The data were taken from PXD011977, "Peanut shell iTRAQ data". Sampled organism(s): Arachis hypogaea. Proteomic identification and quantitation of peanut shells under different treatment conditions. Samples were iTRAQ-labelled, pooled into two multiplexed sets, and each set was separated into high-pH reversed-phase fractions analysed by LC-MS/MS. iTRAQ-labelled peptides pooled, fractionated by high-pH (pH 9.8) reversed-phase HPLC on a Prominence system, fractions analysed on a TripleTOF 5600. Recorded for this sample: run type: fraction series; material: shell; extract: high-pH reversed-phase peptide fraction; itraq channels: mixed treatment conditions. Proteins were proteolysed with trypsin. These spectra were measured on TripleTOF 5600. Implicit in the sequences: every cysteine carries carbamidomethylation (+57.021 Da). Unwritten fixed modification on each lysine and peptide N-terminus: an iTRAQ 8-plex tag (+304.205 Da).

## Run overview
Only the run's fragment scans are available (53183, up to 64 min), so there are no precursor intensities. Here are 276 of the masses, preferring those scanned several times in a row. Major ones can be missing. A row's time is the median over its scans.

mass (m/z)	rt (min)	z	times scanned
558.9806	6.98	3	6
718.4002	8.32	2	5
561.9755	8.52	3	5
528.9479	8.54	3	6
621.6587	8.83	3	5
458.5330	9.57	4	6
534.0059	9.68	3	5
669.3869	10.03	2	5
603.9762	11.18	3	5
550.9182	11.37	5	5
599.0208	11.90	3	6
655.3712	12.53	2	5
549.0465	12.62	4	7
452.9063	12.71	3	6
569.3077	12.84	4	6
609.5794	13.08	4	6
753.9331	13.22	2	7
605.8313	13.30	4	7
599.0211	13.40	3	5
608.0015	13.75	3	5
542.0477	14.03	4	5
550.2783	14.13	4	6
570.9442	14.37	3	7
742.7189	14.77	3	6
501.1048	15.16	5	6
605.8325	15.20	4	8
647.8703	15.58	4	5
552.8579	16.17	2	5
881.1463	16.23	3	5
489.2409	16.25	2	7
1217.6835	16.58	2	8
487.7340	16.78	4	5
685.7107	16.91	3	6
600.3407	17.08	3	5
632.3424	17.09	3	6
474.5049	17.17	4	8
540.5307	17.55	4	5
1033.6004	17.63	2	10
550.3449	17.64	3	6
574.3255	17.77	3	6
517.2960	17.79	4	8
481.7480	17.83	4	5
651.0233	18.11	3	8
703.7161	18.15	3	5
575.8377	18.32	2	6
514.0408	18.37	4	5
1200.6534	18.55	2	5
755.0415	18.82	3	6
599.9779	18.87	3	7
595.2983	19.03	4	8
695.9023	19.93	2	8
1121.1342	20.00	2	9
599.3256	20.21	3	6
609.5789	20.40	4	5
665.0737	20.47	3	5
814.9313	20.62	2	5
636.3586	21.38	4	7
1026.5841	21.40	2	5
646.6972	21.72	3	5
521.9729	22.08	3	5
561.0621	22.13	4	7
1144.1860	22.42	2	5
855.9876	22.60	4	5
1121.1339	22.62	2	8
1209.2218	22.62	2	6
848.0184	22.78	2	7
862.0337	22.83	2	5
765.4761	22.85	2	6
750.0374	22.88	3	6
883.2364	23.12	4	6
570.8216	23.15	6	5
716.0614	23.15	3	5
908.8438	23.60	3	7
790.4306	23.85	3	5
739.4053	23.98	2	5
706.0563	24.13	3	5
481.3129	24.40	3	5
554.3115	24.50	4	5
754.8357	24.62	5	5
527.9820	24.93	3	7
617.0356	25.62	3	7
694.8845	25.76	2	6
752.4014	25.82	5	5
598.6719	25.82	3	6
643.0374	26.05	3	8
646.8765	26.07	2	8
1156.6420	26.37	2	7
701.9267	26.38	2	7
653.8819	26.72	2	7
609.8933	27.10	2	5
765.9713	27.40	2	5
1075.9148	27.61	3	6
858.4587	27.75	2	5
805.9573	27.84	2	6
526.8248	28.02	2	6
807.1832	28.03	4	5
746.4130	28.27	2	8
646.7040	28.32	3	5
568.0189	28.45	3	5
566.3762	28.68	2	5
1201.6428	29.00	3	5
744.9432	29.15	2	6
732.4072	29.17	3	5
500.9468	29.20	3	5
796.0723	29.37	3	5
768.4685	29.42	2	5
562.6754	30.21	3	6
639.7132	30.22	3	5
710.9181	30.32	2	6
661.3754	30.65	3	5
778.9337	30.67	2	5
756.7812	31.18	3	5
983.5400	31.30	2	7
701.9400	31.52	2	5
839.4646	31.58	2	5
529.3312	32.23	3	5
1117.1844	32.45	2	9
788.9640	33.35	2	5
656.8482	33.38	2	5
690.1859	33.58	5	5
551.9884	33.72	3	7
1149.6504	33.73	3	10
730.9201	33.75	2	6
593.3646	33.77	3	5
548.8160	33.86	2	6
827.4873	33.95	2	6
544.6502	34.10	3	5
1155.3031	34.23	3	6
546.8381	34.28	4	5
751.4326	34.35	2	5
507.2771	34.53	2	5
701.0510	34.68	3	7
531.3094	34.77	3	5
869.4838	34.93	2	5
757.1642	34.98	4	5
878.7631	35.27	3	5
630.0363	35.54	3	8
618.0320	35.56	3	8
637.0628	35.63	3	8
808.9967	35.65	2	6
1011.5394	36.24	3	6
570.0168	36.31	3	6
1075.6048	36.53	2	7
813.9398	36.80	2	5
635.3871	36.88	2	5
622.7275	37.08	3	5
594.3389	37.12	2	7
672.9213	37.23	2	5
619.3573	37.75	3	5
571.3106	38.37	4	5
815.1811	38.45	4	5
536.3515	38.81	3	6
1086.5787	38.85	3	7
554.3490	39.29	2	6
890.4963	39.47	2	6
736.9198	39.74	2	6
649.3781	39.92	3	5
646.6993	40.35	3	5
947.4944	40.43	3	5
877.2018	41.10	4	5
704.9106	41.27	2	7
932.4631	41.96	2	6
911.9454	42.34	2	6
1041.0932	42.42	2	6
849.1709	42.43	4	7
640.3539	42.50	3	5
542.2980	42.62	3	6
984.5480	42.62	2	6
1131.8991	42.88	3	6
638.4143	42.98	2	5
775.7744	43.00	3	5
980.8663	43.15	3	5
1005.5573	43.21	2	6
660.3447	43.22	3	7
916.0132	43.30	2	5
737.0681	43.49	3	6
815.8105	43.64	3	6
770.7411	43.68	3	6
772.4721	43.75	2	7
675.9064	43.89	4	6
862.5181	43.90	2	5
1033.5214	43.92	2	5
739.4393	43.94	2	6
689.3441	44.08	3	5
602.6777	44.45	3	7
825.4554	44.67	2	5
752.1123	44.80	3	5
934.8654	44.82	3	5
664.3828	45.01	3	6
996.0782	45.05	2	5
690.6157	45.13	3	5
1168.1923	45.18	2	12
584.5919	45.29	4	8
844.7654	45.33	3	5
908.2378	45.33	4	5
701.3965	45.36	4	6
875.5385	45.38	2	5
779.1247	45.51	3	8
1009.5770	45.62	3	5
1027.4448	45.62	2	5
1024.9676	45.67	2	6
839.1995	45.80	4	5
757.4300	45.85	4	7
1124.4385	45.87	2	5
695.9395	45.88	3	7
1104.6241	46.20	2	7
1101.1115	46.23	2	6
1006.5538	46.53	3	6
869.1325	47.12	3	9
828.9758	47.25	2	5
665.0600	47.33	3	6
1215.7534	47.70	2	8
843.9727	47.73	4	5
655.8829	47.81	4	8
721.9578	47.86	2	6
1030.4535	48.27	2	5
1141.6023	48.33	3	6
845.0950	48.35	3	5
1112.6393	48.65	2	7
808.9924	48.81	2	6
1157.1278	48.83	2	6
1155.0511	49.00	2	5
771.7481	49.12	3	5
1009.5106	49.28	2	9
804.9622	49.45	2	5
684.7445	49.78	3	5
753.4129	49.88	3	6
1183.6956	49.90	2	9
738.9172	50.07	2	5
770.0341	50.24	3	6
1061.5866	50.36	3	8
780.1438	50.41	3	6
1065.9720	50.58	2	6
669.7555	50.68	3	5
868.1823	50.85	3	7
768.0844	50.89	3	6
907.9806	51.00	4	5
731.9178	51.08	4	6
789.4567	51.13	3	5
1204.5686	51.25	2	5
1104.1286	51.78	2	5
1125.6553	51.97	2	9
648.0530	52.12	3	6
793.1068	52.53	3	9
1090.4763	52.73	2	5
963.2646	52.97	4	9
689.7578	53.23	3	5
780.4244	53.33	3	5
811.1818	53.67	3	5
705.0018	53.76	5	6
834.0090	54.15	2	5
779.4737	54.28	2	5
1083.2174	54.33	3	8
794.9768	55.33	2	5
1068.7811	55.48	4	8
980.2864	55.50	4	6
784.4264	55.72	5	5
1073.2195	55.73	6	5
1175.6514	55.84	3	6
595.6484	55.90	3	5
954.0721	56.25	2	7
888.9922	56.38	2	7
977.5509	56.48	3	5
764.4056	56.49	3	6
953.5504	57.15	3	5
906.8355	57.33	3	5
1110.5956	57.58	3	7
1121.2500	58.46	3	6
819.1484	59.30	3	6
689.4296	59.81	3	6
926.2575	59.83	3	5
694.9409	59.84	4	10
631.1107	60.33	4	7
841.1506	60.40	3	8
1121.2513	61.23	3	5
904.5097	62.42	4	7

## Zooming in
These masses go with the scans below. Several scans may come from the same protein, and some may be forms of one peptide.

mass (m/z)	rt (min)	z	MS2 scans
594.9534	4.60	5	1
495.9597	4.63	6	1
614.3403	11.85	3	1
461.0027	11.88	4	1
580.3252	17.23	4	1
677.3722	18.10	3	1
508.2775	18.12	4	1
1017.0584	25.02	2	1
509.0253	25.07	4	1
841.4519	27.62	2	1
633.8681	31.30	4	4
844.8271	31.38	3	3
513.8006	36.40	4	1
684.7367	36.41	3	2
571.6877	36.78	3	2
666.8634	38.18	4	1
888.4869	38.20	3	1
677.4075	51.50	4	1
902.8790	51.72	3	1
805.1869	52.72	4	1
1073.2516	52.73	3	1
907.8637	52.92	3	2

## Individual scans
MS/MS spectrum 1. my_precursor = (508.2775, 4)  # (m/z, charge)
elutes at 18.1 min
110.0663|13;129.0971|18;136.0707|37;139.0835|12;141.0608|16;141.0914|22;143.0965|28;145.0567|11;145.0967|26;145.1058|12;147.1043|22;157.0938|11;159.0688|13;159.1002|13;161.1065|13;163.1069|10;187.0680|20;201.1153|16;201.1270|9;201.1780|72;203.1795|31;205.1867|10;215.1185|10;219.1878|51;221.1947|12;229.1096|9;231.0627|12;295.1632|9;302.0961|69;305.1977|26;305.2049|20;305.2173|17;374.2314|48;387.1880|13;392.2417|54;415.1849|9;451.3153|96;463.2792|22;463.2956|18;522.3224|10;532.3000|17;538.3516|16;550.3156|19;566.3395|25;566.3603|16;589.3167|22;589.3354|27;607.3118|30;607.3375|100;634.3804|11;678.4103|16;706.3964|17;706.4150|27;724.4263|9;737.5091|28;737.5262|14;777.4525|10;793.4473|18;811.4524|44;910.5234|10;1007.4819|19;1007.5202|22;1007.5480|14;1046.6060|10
Identified fragments:
  451.3153 y1 +K
  566.3395 y2 +D
  724.4263 y4 +GT
  811.4524 y5 +S
  910.5234 y6 +V
  392.2417 b1 +S
  463.2792 b2 +A
  550.3156 b3 +S
  607.3375 b4 +G
  706.3964 b5 +V
  777.4525 b6 +A
  1007.4819 b8 +DD
  793.4473 y5-H2O
  532.3000 b3-H2O
  589.3167 b4-H2O
  522.3224 a3
  678.4103 a5
  302.0961 internal ADD
  415.1849 internal ADDL
Ranked matches: {"SASGVADDLVSGTDK": "99%"}
From: HP domain-containing protein (Ahy_A04g020442, A0A445DHR0)

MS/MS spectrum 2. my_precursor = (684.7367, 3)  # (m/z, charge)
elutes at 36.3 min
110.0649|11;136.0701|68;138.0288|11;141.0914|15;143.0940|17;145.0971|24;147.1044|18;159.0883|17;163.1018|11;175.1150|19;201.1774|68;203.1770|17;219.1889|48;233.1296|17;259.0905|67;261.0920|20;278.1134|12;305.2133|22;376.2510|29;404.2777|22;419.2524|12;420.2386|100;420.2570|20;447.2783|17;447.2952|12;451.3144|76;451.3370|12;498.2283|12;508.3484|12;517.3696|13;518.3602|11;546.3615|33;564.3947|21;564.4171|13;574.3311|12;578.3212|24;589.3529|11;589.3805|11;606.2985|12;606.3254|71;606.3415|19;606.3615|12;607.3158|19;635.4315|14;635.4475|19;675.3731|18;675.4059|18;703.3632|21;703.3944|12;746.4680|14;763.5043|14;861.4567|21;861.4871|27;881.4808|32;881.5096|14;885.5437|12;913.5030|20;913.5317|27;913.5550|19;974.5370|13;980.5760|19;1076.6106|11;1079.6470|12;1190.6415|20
Identified fragments:
  451.3144 y1 +K
  564.3947 y2 +L
  635.4315 y3 +A
  763.5043 y4 +Q
  675.4059 y9++
  420.2386 b1 +D
  606.3254 b2 +W
  703.3632 b3 +P
  913.5030 b5 +PL
  746.4680 y4-NH3
  578.3212 a2
  675.3731 a3
  159.0883 imm. W
  305.2133 tag ion
Ranked matches: {"DWPPLYNVQALK": "99%"}
From: AB hydrolase-1 domain-containing protein (Ahy_B04g072242, A0A444ZMU5)

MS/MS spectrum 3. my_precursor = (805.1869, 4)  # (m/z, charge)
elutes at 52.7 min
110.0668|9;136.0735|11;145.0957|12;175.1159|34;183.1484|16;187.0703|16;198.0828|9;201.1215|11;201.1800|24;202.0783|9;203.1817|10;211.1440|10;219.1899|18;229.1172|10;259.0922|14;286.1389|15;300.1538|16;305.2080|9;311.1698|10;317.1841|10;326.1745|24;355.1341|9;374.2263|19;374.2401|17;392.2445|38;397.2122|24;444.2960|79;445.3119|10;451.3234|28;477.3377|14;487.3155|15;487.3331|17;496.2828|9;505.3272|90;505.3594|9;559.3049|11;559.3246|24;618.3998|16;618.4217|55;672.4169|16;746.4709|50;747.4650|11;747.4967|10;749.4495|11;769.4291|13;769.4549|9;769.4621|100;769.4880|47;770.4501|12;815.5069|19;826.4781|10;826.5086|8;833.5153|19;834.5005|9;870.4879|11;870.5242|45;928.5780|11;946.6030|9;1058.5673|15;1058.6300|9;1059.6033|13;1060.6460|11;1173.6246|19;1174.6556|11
Identified fragments:
  175.1159 y1 +R
  444.2960 y4 +AVV
  559.3246 y5 +D
  672.4169 y6 +L
  769.4549 y7 +P
  870.4879 y8 +T
  1058.5673 y10 +GM
  392.2445 b1 +S
  505.3272 b2 +I
  618.4217 b3 +I
  746.4709 b4 +Q
  833.5153 b5 +S
  946.6030 b6 +L
  1060.6460 b7 +N
  487.3155 b2-H2O
  815.5069 b5-H2O
  928.5780 b6-H2O
  477.3377 a2
  183.1484 internal PL-CO
  187.0703 internal GE
  211.1440 internal PL
  229.1172 internal LD
  286.1389 internal LDG
  300.1538 internal GEL
  326.1745 internal PLD
  397.2122 internal PLDA
Ranked matches: {"SIIQSLNSNQGGELDALDGMTPLDAVVR": "99%"}
From: Nucleoporin NSP1-like C-terminal domain-containing protein (Ahy_A06g030067, A0A445CV67)

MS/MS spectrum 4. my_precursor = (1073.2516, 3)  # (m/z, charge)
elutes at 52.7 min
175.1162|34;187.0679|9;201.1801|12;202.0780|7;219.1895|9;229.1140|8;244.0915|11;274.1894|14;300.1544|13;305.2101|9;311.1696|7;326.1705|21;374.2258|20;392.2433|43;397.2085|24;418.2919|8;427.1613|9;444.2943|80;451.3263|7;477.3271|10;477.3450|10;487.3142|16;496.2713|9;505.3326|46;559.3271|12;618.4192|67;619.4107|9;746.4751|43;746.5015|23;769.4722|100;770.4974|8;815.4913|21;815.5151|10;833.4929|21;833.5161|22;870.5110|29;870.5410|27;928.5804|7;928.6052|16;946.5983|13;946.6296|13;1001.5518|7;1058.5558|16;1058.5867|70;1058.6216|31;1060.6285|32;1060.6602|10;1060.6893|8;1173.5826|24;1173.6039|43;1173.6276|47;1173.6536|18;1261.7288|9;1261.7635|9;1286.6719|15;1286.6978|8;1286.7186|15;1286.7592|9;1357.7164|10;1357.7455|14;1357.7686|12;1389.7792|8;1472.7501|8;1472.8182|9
The same neutral mass as scan 3, at another charge and at about the same time. Recurring here: that scan's b4, b6, b7, y1, y4, y5, y7 and y10.
Identified fragments:
  175.1162 y1 +R
  274.1894 y2 +V
  444.2943 y4 +AV
  559.3271 y5 +D
  769.4722 y7 +PL
  870.5110 y8 +T
  1001.5518 y9 +M
  1058.5558 y10 +G
  1173.5826 y11 +D
  1286.6719 y12 +L
  1357.7164 y13 +A
  1472.7501 y14 +D
  392.2433 b1 +S
  505.3326 b2 +I
  618.4192 b3 +I
  746.4751 b4 +Q
  833.4929 b5 +S
  946.5983 b6 +L
  1060.6285 b7 +N
  1261.7288 b9 +SN
  1389.7792 b10 +Q
  487.3142 b2-H2O
  815.4913 b5-H2O
  928.5804 b6-H2O
  477.3271 a2
  300.1544 internal GEL
  326.1705 internal PLD
  397.2085 internal PLDA
Ranked matches: {"SIIQSLNSNQGGELDALDGMTPLDAVVR": "99%"}
From: Nucleoporin NSP1-like C-terminal domain-containing protein (Ahy_A06g030067, A0A445CV67)

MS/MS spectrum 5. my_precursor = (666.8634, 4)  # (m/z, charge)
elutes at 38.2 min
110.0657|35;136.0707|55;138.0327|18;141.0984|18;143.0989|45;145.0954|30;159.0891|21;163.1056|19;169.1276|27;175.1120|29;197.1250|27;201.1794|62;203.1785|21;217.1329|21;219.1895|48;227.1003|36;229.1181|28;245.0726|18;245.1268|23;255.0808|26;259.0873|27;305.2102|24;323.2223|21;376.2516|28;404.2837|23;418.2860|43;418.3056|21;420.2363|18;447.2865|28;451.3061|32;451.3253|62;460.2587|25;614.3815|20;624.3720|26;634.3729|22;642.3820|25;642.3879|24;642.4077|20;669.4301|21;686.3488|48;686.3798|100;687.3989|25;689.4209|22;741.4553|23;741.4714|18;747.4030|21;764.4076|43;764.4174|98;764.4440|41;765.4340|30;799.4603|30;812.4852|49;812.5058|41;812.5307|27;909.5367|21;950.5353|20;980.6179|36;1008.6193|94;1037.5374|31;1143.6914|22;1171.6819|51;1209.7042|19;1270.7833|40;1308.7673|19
Identified fragments:
  764.4076 y6
  642.3879 b3 +LSH
  741.4553 b4 +V
  812.4852 b5 +A
  909.5367 b6 +P
  1008.6193 b7 +V
  1171.6819 b8 +Y
  624.3720 b3-H2O
  614.3815 a3
  980.6179 a7
  305.2102 tag ion
Ranked matches: {"LSHVAPVYVINEGSEPPFFTR picked at isotope +1": "35%", "LSHVAPVYVIN(+0.98)EGSEPPFFTR": "20%", "something unlisted": "45%"}
From: HP domain-containing protein (Ahy_A04g020442, A0A445DHR0), if the peptide is right

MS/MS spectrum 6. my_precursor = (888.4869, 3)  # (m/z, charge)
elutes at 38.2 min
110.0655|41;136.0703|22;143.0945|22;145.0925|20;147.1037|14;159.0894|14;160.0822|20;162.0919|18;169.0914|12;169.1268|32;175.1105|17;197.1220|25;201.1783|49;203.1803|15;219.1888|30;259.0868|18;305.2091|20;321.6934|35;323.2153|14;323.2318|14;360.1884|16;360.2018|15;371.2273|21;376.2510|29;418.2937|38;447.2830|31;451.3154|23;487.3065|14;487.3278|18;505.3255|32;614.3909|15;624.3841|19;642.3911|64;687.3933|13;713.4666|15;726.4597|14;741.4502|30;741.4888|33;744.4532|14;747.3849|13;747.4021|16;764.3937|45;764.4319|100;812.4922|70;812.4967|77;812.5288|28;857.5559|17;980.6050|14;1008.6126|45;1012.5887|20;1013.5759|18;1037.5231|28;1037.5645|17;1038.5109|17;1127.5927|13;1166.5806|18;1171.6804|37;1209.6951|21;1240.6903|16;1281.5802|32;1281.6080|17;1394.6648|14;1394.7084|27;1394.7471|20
Identified fragments:
  1037.5231 y9
  418.2937 b1 +L
  505.3255 b2 +S
  642.3911 b3 +H
  321.6934 b3++
  741.4502 b4 +V
  371.2273 b4++
  812.4922 b5 +A
  1008.6126 b7 +PV
  1171.6804 b8 +Y
  747.3849 y6-NH3
  487.3278 b2-H2O
  624.3841 b3-H2O
  614.3909 a3
  360.1884 internal PVY
  305.2091 tag ion
Ranked matches: {"LSHVAPVYVINEGSEPPFFTR": "90%"}
From: HP domain-containing protein (Ahy_A04g020442, A0A445DHR0)

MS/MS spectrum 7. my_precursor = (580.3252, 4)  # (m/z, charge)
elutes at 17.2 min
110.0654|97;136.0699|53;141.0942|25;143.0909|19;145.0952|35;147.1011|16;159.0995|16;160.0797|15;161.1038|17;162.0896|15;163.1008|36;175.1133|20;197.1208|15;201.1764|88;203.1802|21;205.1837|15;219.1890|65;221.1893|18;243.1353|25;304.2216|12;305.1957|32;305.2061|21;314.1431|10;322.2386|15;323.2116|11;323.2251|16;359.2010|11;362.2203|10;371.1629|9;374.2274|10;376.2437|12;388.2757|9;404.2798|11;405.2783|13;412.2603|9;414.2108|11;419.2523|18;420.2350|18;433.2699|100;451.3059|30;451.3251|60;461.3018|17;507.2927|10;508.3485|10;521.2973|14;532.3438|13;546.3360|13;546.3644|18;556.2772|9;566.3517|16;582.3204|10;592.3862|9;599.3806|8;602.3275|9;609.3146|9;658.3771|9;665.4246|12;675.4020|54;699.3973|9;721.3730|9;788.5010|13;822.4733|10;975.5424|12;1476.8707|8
Identified fragments:
  451.3251 y1 +K
  566.3517 y2 +D
  665.4246 y3 +V
  822.4733 y11++
  433.2699 b1 +Q
  546.3644 b2 +L
  675.4020 b3 +E
  788.5010 b4 +L
  658.3771 b3-NH3
  405.2783 a1
Ranked matches: {"QLELIETHQQEVDK": "90%"}
From: Nucleoporin NSP1-like C-terminal domain-containing protein (Ahy_A06g030067, A0A445CV67)

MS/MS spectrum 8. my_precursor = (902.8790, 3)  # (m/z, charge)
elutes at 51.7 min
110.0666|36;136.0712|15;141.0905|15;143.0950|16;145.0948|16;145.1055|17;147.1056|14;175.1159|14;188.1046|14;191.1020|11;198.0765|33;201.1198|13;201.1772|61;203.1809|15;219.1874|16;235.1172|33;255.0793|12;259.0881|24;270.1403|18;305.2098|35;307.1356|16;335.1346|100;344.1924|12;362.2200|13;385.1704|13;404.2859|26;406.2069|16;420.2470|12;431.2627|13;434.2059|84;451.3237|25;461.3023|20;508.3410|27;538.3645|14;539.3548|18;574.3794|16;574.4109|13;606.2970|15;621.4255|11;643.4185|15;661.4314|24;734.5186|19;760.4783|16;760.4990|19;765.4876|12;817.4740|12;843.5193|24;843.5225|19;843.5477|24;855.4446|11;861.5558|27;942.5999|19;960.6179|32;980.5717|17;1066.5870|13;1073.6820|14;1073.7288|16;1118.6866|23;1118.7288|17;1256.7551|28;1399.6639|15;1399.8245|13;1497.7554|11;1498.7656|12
Identified fragments:
  451.3237 y1 +K
  508.3410 y2 +G
  621.4255 y3 +L
  734.5186 y4 +L
  1118.6866 y8
  461.3023 b2 +GV
  574.3794 b3 +L
  661.4314 b4 +S
  760.4783 b5 +V
  960.6179 b7 +TV
  1073.6820 b8 +I
  643.4185 b4-H2O
  843.5225 b6-H2O
  942.5999 b7-H2O
  385.1704 internal PATD
Ranked matches: {"GVLSVTVISAEDLPATDLLGK": "99%"}
From: Synaptotagmin (Ahy_A01g001268, A0A445EMS9)

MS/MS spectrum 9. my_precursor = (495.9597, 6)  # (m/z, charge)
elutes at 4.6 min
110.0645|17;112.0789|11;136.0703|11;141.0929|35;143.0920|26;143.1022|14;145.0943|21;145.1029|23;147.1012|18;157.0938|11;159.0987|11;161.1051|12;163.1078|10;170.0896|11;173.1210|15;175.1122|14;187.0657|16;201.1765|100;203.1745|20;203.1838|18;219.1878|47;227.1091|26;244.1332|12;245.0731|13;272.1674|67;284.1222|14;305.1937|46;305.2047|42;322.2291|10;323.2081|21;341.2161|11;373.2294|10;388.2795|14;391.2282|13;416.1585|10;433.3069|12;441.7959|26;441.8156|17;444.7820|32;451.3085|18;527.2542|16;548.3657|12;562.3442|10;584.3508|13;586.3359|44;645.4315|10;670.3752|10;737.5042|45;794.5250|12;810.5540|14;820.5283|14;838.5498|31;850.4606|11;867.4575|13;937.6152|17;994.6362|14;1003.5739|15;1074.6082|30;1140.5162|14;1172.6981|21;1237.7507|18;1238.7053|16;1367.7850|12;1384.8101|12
Identified fragments:
  451.3085 y1 +K
  548.3657 y2 +P
  323.2081 y3++ +P
  444.7820 y5++ +SR
  1003.5739 y6 +D
  1074.6082 y7 +A
  586.3359 y8++ +P
  391.2282 y8+++
  737.5042 b1 +K
  838.5498 b2 +T
  937.6152 b3 +V
  994.6362 b4 +G
  562.3442 b5++ +E
  1238.7053 b6 +D
  820.5283 b2-H2O
  810.5540 a2
  284.1222 internal PAD
  527.2542 internal PADSR
Ranked matches: {"KTVGEDEKPADSRPPK": "99%"}
From: HP domain-containing protein (Ahy_A04g020442, A0A445DHR0)

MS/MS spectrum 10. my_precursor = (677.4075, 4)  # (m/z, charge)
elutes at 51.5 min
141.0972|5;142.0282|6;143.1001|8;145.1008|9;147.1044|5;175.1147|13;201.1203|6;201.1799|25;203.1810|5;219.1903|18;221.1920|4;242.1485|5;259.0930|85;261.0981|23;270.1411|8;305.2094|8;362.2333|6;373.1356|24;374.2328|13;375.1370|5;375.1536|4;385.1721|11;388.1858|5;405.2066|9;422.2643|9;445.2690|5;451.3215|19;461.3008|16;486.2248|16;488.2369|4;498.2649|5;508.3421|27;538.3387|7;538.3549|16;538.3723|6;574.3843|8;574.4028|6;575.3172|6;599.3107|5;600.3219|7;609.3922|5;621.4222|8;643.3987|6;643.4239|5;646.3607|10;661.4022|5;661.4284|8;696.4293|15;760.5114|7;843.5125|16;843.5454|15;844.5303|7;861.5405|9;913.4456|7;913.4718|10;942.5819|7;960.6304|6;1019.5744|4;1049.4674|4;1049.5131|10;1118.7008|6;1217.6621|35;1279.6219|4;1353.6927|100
Same neutral mass as scan 8, in a different charge state and at about the same time. Recurring here: that scan's b2, b3, b4, y1, y2 and y3.
Identified fragments:
  451.3215 y1 +K
  508.3421 y2 +G
  621.4222 y3 +L
  362.2333 b1 +G
  461.3008 b2 +V
  574.3843 b3 +L
  661.4284 b4 +S
  861.5405 b6 +VT
  643.3987 b4-H2O
  843.5125 b6-H2O
  942.5819 b7-H2O
Ranked matches: {"GVLSVTVISAEDLPATDLLGK": "90%"}
From: Synaptotagmin (Ahy_A01g001268, A0A445EMS9)

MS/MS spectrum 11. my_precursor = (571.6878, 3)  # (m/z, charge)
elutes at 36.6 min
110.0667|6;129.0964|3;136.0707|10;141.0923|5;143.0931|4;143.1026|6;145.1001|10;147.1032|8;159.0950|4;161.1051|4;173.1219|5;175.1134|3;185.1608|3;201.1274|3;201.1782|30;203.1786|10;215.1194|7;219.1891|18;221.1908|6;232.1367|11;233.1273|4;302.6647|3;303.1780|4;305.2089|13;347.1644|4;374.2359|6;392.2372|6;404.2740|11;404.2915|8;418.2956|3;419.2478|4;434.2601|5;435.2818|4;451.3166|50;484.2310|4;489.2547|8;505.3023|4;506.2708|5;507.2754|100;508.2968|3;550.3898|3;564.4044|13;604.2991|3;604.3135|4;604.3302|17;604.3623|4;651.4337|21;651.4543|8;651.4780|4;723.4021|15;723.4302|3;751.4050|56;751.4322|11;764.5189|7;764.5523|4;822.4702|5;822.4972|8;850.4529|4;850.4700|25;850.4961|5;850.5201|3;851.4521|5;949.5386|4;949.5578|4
Identified fragments:
  451.3166 y1 +K
  564.4044 y2 +L
  651.4337 y3 +S
  764.5189 y4 +L
  392.2372 b1 +S
  507.2754 b2 +D
  604.3302 b3 +P
  751.4050 b4 +F
  850.4529 b5 +V
  949.5386 b6 +V
  489.2547 b2-H2O
  723.4021 a4
  822.4702 a5
Ranked matches: {"SDPFVVLSLK": "99%"}
From: Synaptotagmin (Ahy_A01g001268, A0A445EMS9)

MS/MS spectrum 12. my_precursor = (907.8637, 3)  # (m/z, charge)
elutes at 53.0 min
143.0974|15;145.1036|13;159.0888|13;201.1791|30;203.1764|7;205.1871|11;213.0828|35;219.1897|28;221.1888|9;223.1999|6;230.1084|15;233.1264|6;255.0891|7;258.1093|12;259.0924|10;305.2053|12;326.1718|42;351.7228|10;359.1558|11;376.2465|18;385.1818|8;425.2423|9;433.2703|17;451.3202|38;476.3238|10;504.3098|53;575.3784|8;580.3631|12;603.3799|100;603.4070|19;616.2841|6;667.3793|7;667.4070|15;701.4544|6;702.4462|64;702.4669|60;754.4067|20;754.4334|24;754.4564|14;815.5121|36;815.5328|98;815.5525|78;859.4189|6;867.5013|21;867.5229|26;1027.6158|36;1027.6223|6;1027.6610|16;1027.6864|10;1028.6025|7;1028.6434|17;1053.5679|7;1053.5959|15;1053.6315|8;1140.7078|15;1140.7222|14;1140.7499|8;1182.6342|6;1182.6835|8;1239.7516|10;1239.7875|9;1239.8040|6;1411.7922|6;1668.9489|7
Identified fragments:
  451.3202 y1 +K
  580.3631 y2 +E
  754.4334 y4 +SS
  867.5013 y5 +L
  1053.5959 y6 +W
  1182.6342 y7 +E
  376.2465 b1 +A
  433.2703 b2 +G
  504.3098 b3 +A
  603.3799 b4 +V
  702.4462 b5 +V
  815.5328 b6 +L
  1027.6158 b8 +PD
  1140.7078 b9 +L
  1239.7516 b10 +V
  1668.9489 b14
  258.1093 internal QE
  326.1718 internal LPD
  359.1558 internal TQE
  425.2423 internal VLPD
  159.0888 imm. W
Ranked matches: {"AGAVVLPDLVATQEWLSSEK": "99%"}
From: Haloacid dehalogenase-like hydrolase domain-containing protein 3 (Ahy_A04g020648, A0A445DI91)

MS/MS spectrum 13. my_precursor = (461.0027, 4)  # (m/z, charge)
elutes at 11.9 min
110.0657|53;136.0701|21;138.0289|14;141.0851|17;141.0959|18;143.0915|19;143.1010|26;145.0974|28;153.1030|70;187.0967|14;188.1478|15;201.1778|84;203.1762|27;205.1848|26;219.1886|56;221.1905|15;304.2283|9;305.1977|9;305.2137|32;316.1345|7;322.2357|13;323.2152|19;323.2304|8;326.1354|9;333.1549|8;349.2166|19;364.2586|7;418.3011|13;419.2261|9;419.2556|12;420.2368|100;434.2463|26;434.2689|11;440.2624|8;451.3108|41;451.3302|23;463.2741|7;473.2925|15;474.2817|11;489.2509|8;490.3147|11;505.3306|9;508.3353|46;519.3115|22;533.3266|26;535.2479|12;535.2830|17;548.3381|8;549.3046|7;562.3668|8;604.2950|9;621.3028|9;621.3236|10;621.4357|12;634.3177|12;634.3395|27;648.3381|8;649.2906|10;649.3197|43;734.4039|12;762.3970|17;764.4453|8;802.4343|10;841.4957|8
Identified fragments:
  451.3108 y1 +K
  764.4453 y5
  420.2368 b1 +D
  519.3115 b2 +V
  634.3395 b3 +D
  802.4343 b5 +PA
  305.2137 tag ion
Ranked matches: {"DVDPAFQGAGQK": "95%"}
From: HP domain-containing protein (Ahy_A04g020442, A0A445DHR0)

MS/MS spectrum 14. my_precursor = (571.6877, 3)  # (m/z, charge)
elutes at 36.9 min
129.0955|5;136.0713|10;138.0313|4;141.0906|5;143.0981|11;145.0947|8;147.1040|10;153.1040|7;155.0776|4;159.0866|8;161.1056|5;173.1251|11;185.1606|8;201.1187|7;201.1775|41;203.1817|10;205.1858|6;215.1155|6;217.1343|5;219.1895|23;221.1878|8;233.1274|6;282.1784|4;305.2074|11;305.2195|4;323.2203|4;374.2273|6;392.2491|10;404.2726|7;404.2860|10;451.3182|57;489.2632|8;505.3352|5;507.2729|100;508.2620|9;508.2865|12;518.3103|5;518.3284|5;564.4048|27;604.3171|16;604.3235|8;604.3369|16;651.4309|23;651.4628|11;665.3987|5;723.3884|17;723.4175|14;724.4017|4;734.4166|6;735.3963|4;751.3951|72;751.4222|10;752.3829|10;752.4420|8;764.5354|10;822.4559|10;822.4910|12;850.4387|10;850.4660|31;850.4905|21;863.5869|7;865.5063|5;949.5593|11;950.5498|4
Same precursor as scan 11 and at about the same time. Recurring here: scan 11's b2, b3, b4, b5, y1, y2 and y3.
Identified fragments:
  451.3182 y1 +K
  564.4048 y2 +L
  651.4309 y3 +S
  863.5869 y5 +VL
  392.2491 b1 +S
  507.2729 b2 +D
  604.3235 b3 +P
  751.3951 b4 +F
  850.4660 b5 +V
  489.2632 b2-H2O
Ranked matches: {"SDPFVVLSLK": "99%"}
From: Synaptotagmin (Ahy_A01g001268, A0A445EMS9)

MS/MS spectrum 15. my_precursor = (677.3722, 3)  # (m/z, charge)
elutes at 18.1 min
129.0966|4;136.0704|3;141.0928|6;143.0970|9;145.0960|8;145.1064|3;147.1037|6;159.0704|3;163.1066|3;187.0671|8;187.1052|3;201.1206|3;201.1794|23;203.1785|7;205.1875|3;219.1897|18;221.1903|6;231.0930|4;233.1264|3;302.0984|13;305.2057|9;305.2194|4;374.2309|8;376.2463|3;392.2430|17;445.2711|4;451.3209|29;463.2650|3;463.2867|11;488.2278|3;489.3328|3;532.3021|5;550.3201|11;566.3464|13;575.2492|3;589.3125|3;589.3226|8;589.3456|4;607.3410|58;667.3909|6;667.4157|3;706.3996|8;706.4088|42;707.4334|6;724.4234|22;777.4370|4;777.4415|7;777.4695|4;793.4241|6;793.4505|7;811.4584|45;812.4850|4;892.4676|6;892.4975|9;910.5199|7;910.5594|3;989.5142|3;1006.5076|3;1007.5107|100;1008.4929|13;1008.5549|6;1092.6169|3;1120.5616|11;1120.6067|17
The same neutral mass as scan 1, in a different charge state and at about the same time. Shared peaks include that scan's b4, b5, b6, y1, y2, y4, y5 and y6.
Identified fragments:
  451.3209 y1 +K
  566.3464 y2 +D
  667.3909 y3 +T
  724.4234 y4 +G
  811.4584 y5 +S
  910.5199 y6 +V
  392.2430 b1 +S
  463.2867 b2 +A
  550.3201 b3 +S
  607.3410 b4 +G
  706.3996 b5 +V
  777.4415 b6 +A
  892.4676 b7 +D
  1007.5107 b8 +D
  1120.5616 b9 +L
  706.4088 y4-H2O
  793.4241 y5-H2O
  892.4975 y6-H2O
  1120.6067 y8-H2O
  445.2711 b2-H2O
  532.3021 b3-H2O
  589.3226 b4-H2O
  302.0984 internal ADD
Ranked matches: {"SASGVADDLVSGTDK": "99%"}
From: HP domain-containing protein (Ahy_A04g020442, A0A445DHR0)

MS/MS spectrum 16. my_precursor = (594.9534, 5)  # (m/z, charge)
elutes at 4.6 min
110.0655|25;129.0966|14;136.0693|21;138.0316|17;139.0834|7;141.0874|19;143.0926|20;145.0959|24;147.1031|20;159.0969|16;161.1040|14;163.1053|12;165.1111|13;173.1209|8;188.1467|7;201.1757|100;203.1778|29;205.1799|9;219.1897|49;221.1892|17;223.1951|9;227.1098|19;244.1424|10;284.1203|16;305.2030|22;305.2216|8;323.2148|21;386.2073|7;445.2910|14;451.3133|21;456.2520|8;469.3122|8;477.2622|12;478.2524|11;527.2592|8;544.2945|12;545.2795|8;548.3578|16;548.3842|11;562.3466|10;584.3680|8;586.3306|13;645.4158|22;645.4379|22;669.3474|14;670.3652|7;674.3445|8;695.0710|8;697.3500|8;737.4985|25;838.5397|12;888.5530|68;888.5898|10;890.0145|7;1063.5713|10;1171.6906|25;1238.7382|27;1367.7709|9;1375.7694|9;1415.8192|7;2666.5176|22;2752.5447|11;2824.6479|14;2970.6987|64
Same neutral mass as scan 9, at another charge and at about the same time. The peaks in common include that scan's b1, b2, b5++, y1, y2, y3++ and y8++.
Identified fragments:
  451.3133 y1 +K
  548.3578 y2 +P
  645.4158 y3 +P
  323.2148 y3++
  888.5530 y5 +SR
  1171.6906 y8 +PAD
  586.3306 y8++
  737.4985 b1 +K
  838.5397 b2 +T
  469.3122 b3++ +V
  562.3466 b5++ +GE
  1238.7382 b6 +D
  1367.7709 b7 +E
  695.0710 b11+++
  2970.6987 precursor
  284.1203 internal PAD
Ranked matches: {"KTVGEDEKPADSRPPK": "99%"}
From: HP domain-containing protein (Ahy_A04g020442, A0A445DHR0)

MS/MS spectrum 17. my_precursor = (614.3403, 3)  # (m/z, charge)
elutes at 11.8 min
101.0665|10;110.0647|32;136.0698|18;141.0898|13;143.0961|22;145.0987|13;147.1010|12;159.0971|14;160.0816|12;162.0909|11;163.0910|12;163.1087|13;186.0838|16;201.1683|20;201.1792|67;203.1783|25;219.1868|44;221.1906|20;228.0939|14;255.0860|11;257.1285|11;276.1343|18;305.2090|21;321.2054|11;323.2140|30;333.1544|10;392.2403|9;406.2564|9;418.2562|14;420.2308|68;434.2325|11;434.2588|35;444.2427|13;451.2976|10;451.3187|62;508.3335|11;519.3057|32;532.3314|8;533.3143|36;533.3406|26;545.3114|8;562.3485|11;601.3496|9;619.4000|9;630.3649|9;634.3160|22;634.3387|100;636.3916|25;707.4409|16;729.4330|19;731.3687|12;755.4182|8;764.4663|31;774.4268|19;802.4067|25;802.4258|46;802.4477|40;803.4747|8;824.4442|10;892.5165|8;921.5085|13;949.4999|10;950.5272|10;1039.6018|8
Same neutral mass as scan 13, in a different charge state and at about the same time. The peaks in common include scan 13's b2, b3, b5 and y1.
Identified fragments:
  451.3187 y1 +K
  636.3916 y3 +GQ
  707.4409 y4 +A
  764.4663 y5 +G
  892.5165 y6 +Q
  1039.6018 y7 +F
  519.3057 b2 +DV
  634.3387 b3 +D
  802.4258 b5 +PA
  949.4999 b6 +F
  562.3485 y2-NH3
  392.2403 a1
  333.1544 internal FQG
Ranked matches: {"DVDPAFQGAGQK": "99%"}
From: HP domain-containing protein (Ahy_A04g020442, A0A445DHR0)

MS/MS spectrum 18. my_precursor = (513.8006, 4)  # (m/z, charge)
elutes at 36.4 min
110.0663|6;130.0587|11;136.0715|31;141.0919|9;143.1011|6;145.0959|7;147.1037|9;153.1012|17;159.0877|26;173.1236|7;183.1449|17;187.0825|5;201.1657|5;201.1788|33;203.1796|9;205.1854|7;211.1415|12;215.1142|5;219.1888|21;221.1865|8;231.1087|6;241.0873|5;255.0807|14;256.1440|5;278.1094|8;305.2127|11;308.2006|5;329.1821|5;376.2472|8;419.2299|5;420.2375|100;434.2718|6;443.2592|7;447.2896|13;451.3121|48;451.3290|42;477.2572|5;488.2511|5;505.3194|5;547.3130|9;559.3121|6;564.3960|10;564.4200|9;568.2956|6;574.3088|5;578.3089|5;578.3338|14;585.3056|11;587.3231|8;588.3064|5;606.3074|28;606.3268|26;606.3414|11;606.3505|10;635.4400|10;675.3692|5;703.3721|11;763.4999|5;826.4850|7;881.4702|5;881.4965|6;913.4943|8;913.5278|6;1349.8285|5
Same neutral mass as scan 2, in a different charge state and at about the same time. Recurring here: that scan's b1, b2, b3, b5, y1, y2, y3 and y4.
Identified fragments:
  451.3121 y1 +K
  564.3960 y2 +L
  635.4400 y3 +A
  763.4999 y4 +Q
  1349.8285 y9
  420.2375 b1 +D
  606.3268 b2 +W
  703.3721 b3 +P
  913.4943 b5 +PL
  588.3064 b2-H2O
  578.3338 a2
  675.3692 a3
  488.2511 internal PLYN
  585.3056 internal PPLYN
  587.3231 internal PLYNV
  305.2127 tag ion
Ranked matches: {"DWPPLYNVQALK": "99%"}
From: AB hydrolase-1 domain-containing protein (Ahy_B04g072242, A0A444ZMU5)

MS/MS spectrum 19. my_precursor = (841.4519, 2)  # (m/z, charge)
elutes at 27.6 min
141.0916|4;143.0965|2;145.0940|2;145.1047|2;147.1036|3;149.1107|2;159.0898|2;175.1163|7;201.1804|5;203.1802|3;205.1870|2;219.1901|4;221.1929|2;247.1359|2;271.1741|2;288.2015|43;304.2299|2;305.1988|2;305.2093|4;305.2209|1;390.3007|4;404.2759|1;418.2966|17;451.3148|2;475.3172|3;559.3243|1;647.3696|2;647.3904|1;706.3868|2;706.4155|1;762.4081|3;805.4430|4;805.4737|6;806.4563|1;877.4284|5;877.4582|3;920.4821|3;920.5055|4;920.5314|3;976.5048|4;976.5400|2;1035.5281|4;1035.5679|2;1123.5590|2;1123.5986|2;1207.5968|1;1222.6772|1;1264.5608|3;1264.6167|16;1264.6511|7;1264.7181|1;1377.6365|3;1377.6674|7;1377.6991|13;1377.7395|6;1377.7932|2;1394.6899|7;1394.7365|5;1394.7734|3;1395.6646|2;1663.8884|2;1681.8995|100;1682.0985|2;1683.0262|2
Identified fragments:
  175.1163 y1 +R
  288.2015 y2 +I
  559.3243 y5 +VGD
  706.3868 y6 +F
  805.4430 y7 +V
  920.4821 y8 +D
  1035.5281 y9 +D
  1264.5608 y12 +GGD
  418.2966 b1 +I
  475.3172 b2 +G
  647.3696 b4 +GD
  762.4081 b5 +D
  877.4284 b6 +D
  976.5048 b7 +V
  1123.5590 b8 +F
  1394.6899 b11 +VGD
  271.1741 y2-NH3
  390.3007 a1
Ranked matches: {"IGGDDDVFVGDIR": "99%"}
From: NAD(P)-binding domain-containing protein (Ahy_B02g060727, A0A445AJ72)

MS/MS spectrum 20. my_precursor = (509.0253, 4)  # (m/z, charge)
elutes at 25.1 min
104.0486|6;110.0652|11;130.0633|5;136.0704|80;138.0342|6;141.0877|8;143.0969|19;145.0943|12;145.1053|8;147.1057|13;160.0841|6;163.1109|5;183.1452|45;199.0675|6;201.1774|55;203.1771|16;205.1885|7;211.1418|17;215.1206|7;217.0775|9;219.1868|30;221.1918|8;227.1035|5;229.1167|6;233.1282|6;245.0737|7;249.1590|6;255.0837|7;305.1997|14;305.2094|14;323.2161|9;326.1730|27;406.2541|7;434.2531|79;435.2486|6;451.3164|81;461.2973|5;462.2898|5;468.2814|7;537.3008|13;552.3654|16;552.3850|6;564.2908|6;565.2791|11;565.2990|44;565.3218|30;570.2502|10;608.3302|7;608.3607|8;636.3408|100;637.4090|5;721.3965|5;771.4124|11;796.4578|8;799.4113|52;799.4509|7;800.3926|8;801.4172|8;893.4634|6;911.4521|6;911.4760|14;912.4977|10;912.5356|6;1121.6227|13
Identified fragments:
  451.3164 y1 +K
  552.3654 y2 +T
  911.4521 y5 +DED
  434.2531 b1 +E
  565.2990 b2 +M
  636.3408 b3 +A
  799.4113 b4 +Y
  912.4977 b5 +I
  893.4634 y5-H2O
  406.2541 a1
  537.3008 a2
  608.3302 a3
  326.1730 internal PLD
Ranked matches: {"EMAYIPLDEDTK": "99%"}
From: ADP,ATP carrier protein (Ahy_A09g046623, A0A444XC33)

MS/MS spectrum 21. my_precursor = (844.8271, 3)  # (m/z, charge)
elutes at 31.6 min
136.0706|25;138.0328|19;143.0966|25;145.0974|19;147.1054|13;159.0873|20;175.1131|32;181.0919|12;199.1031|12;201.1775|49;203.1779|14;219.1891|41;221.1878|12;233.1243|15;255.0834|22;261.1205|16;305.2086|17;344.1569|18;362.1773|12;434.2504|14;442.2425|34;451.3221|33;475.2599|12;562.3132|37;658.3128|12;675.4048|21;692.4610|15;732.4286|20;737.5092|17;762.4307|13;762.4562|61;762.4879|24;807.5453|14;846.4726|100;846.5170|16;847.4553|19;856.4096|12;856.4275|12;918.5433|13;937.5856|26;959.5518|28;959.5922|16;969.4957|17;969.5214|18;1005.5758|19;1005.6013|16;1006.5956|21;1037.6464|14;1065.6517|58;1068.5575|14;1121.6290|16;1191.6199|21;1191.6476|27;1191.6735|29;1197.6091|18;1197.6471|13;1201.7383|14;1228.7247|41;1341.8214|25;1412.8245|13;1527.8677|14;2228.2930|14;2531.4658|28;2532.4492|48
Identified fragments:
  762.4562 y6
  918.5433 y8 +GV
  1005.5758 y9 +S
  1191.6476 y11 +AD
  737.5092 b1 +K
  937.5856 b3 +AE
  1065.6517 b4 +Q
  1228.7247 b5 +Y
  1341.8214 b6 +L
  1412.8245 b7 +A
  1527.8677 b8 +D
  2532.4492 precursor
  475.2599 internal PYTI
Ranked matches: {"KAEQYLADSGVPYTIIR": "99%"}
From: NAD(P)-binding domain-containing protein (Ahy_B02g060727, A0A445AJ72)

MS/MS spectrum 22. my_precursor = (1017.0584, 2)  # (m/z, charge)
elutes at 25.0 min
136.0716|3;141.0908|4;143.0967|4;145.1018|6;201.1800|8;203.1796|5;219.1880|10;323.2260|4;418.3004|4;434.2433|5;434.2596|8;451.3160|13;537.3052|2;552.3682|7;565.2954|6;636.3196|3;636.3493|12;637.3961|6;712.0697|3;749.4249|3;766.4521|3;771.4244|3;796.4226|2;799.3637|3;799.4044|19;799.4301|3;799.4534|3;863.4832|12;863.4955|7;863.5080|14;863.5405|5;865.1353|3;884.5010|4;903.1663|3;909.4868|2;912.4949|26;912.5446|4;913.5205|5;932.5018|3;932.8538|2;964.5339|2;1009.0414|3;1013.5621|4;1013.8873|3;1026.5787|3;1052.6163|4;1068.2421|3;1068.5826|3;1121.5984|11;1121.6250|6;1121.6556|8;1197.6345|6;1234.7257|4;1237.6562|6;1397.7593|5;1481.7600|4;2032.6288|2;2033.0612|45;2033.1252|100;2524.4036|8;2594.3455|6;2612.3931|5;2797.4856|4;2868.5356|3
The same neutral mass as scan 20, in a different charge state and at about the same time. Shared peaks include that scan's b1, b2, b3, b4, b5, y1 and y2.
Identified fragments:
  451.3160 y1 +K
  552.3682 y2 +T
  796.4226 y4 +ED
  1121.5984 y7 +PLD
  1397.7593 y9 +YI
  434.2596 b1 +E
  565.2954 b2 +M
  636.3493 b3 +A
  799.4044 b4 +Y
  912.4949 b5 +I
  1237.6562 b8 +PLD
  537.3052 a2
Ranked matches: {"EMAYIPLDEDTK": "99%"}
From: ADP,ATP carrier protein (Ahy_A09g046623, A0A444XC33)

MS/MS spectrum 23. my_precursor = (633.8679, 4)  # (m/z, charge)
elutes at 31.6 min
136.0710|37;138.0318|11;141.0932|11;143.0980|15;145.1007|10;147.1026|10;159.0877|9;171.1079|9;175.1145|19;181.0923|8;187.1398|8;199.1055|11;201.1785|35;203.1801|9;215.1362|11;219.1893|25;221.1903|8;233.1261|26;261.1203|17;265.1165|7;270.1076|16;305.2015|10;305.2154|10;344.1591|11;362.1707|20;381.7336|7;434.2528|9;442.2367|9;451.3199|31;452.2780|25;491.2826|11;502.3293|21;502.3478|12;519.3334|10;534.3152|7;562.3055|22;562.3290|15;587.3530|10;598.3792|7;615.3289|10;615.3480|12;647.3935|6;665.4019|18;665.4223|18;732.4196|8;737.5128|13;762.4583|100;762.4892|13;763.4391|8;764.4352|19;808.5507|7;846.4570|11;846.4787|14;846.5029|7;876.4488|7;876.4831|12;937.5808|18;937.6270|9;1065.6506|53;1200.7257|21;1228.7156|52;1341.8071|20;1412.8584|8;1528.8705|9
The same neutral mass as scan 21, in a different charge state and at about the same time. Recurring here: that scan's b1, b3, b4, b5, b6 and y6.
Identified fragments:
  502.3293 y4
  665.4019 y5 +Y
  762.4583 y6 +P
  381.7336 y6++
  737.5128 b1 +K
  808.5507 b2 +A
  937.5808 b3 +E
  1065.6506 b4 +Q
  1228.7156 b5 +Y
  1341.8071 b6 +L
  1412.8584 b7 +A
  764.4352 b8++ +D
  647.3935 y5-H2O
  1200.7257 a5
  344.1591 internal PYT-H2O
  362.1707 internal PYT
  305.2154 tag ion
Ranked matches: {"KAEQYLADSGVPYTIIR": "99%"}
From: NAD(P)-binding domain-containing protein (Ahy_B02g060727, A0A445AJ72)

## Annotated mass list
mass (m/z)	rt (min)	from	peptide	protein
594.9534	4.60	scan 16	KTVGEDEKPADSRPPK	HP domain-containing protein (A0A445DHR0)
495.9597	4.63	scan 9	KTVGEDEKPADSRPPK	HP domain-containing protein (A0A445DHR0)
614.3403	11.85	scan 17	DVDPAFQGAGQK	HP domain-containing protein (A0A445DHR0)
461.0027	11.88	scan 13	DVDPAFQGAGQK	HP domain-containing protein (A0A445DHR0)
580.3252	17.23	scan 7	QLELIETHQQEVDK	Nucleoporin NSP1-like C-terminal domain-containing protein (A0A445CV67)
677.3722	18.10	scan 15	SASGVADDLVSGTDK	HP domain-containing protein (A0A445DHR0)
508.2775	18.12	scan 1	SASGVADDLVSGTDK	HP domain-containing protein (A0A445DHR0)
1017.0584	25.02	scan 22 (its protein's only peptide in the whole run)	EMAYIPLDEDTK	ADP,ATP carrier protein (A0A444XC33) (rests on one peptide)
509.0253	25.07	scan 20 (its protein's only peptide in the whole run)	EMAYIPLDEDTK	ADP,ATP carrier protein (A0A444XC33) (rests on one peptide)
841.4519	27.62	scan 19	IGGDDDVFVGDIR	NAD(P)-binding domain-containing protein (A0A445AJ72)
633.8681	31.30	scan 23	KAEQYLADSGVPYTIIR	NAD(P)-binding domain-containing protein (A0A445AJ72)
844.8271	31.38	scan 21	KAEQYLADSGVPYTIIR	NAD(P)-binding domain-containing protein (A0A445AJ72)
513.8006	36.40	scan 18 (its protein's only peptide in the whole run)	DWPPLYNVQALK	AB hydrolase-1 domain-containing protein (A0A444ZMU5) (rests on one peptide)
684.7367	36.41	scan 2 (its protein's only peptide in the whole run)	DWPPLYNVQALK	AB hydrolase-1 domain-containing protein (A0A444ZMU5) (rests on one peptide)
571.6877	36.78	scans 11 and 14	SDPFVVLSLK	Synaptotagmin (A0A445EMS9)
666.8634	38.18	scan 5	LSHVAPVYVINEGSEPPFFTR picked at isotope +1 (only a guess)	HP domain-containing protein (A0A445DHR0), if the peptide is right
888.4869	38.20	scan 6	LSHVAPVYVINEGSEPPFFTR	HP domain-containing protein (A0A445DHR0)
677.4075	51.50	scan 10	GVLSVTVISAEDLPATDLLGK	Synaptotagmin (A0A445EMS9)
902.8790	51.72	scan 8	GVLSVTVISAEDLPATDLLGK	Synaptotagmin (A0A445EMS9)
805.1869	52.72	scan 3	SIIQSLNSNQGGELDALDGMTPLDAVVR	Nucleoporin NSP1-like C-terminal domain-containing protein (A0A445CV67)
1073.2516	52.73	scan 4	SIIQSLNSNQGGELDALDGMTPLDAVVR	Nucleoporin NSP1-like C-terminal domain-containing protein (A0A445CV67)
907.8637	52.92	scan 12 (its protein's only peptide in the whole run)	AGAVVLPDLVATQEWLSSEK	Haloacid dehalogenase-like hydrolase domain-containing protein 3 (A0A445DI91) (rests on one peptide)

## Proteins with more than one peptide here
- Scans 1, 6, 9, 13, 15, 16 and 17: 4 peptides of HP domain-containing protein (Ahy_A04g020442, A0A445DHR0). These scans cover residues 7-18, 237-252, 303-317 and 691-711 of its 966 residues. Scan 5 may belong here too.
- Scans 3, 4 and 7: 2 peptides of Nucleoporin NSP1-like C-terminal domain-containing protein (Ahy_A06g030067, A0A445CV67). These scans cover residues 599-612 and 664-691 of its 736 residues.
- Scans 8, 10, 11 and 14: 2 peptides of Synaptotagmin (Ahy_A01g001268, A0A445EMS9). These scans cover residues 448-478 of its 573 residues.
- Scans 19, 21 and 23: 2 peptides of NAD(P)-binding domain-containing protein (Ahy_B02g060727, A0A445AJ72). These scans cover residues 48-60 and 159-175 of its 255 residues.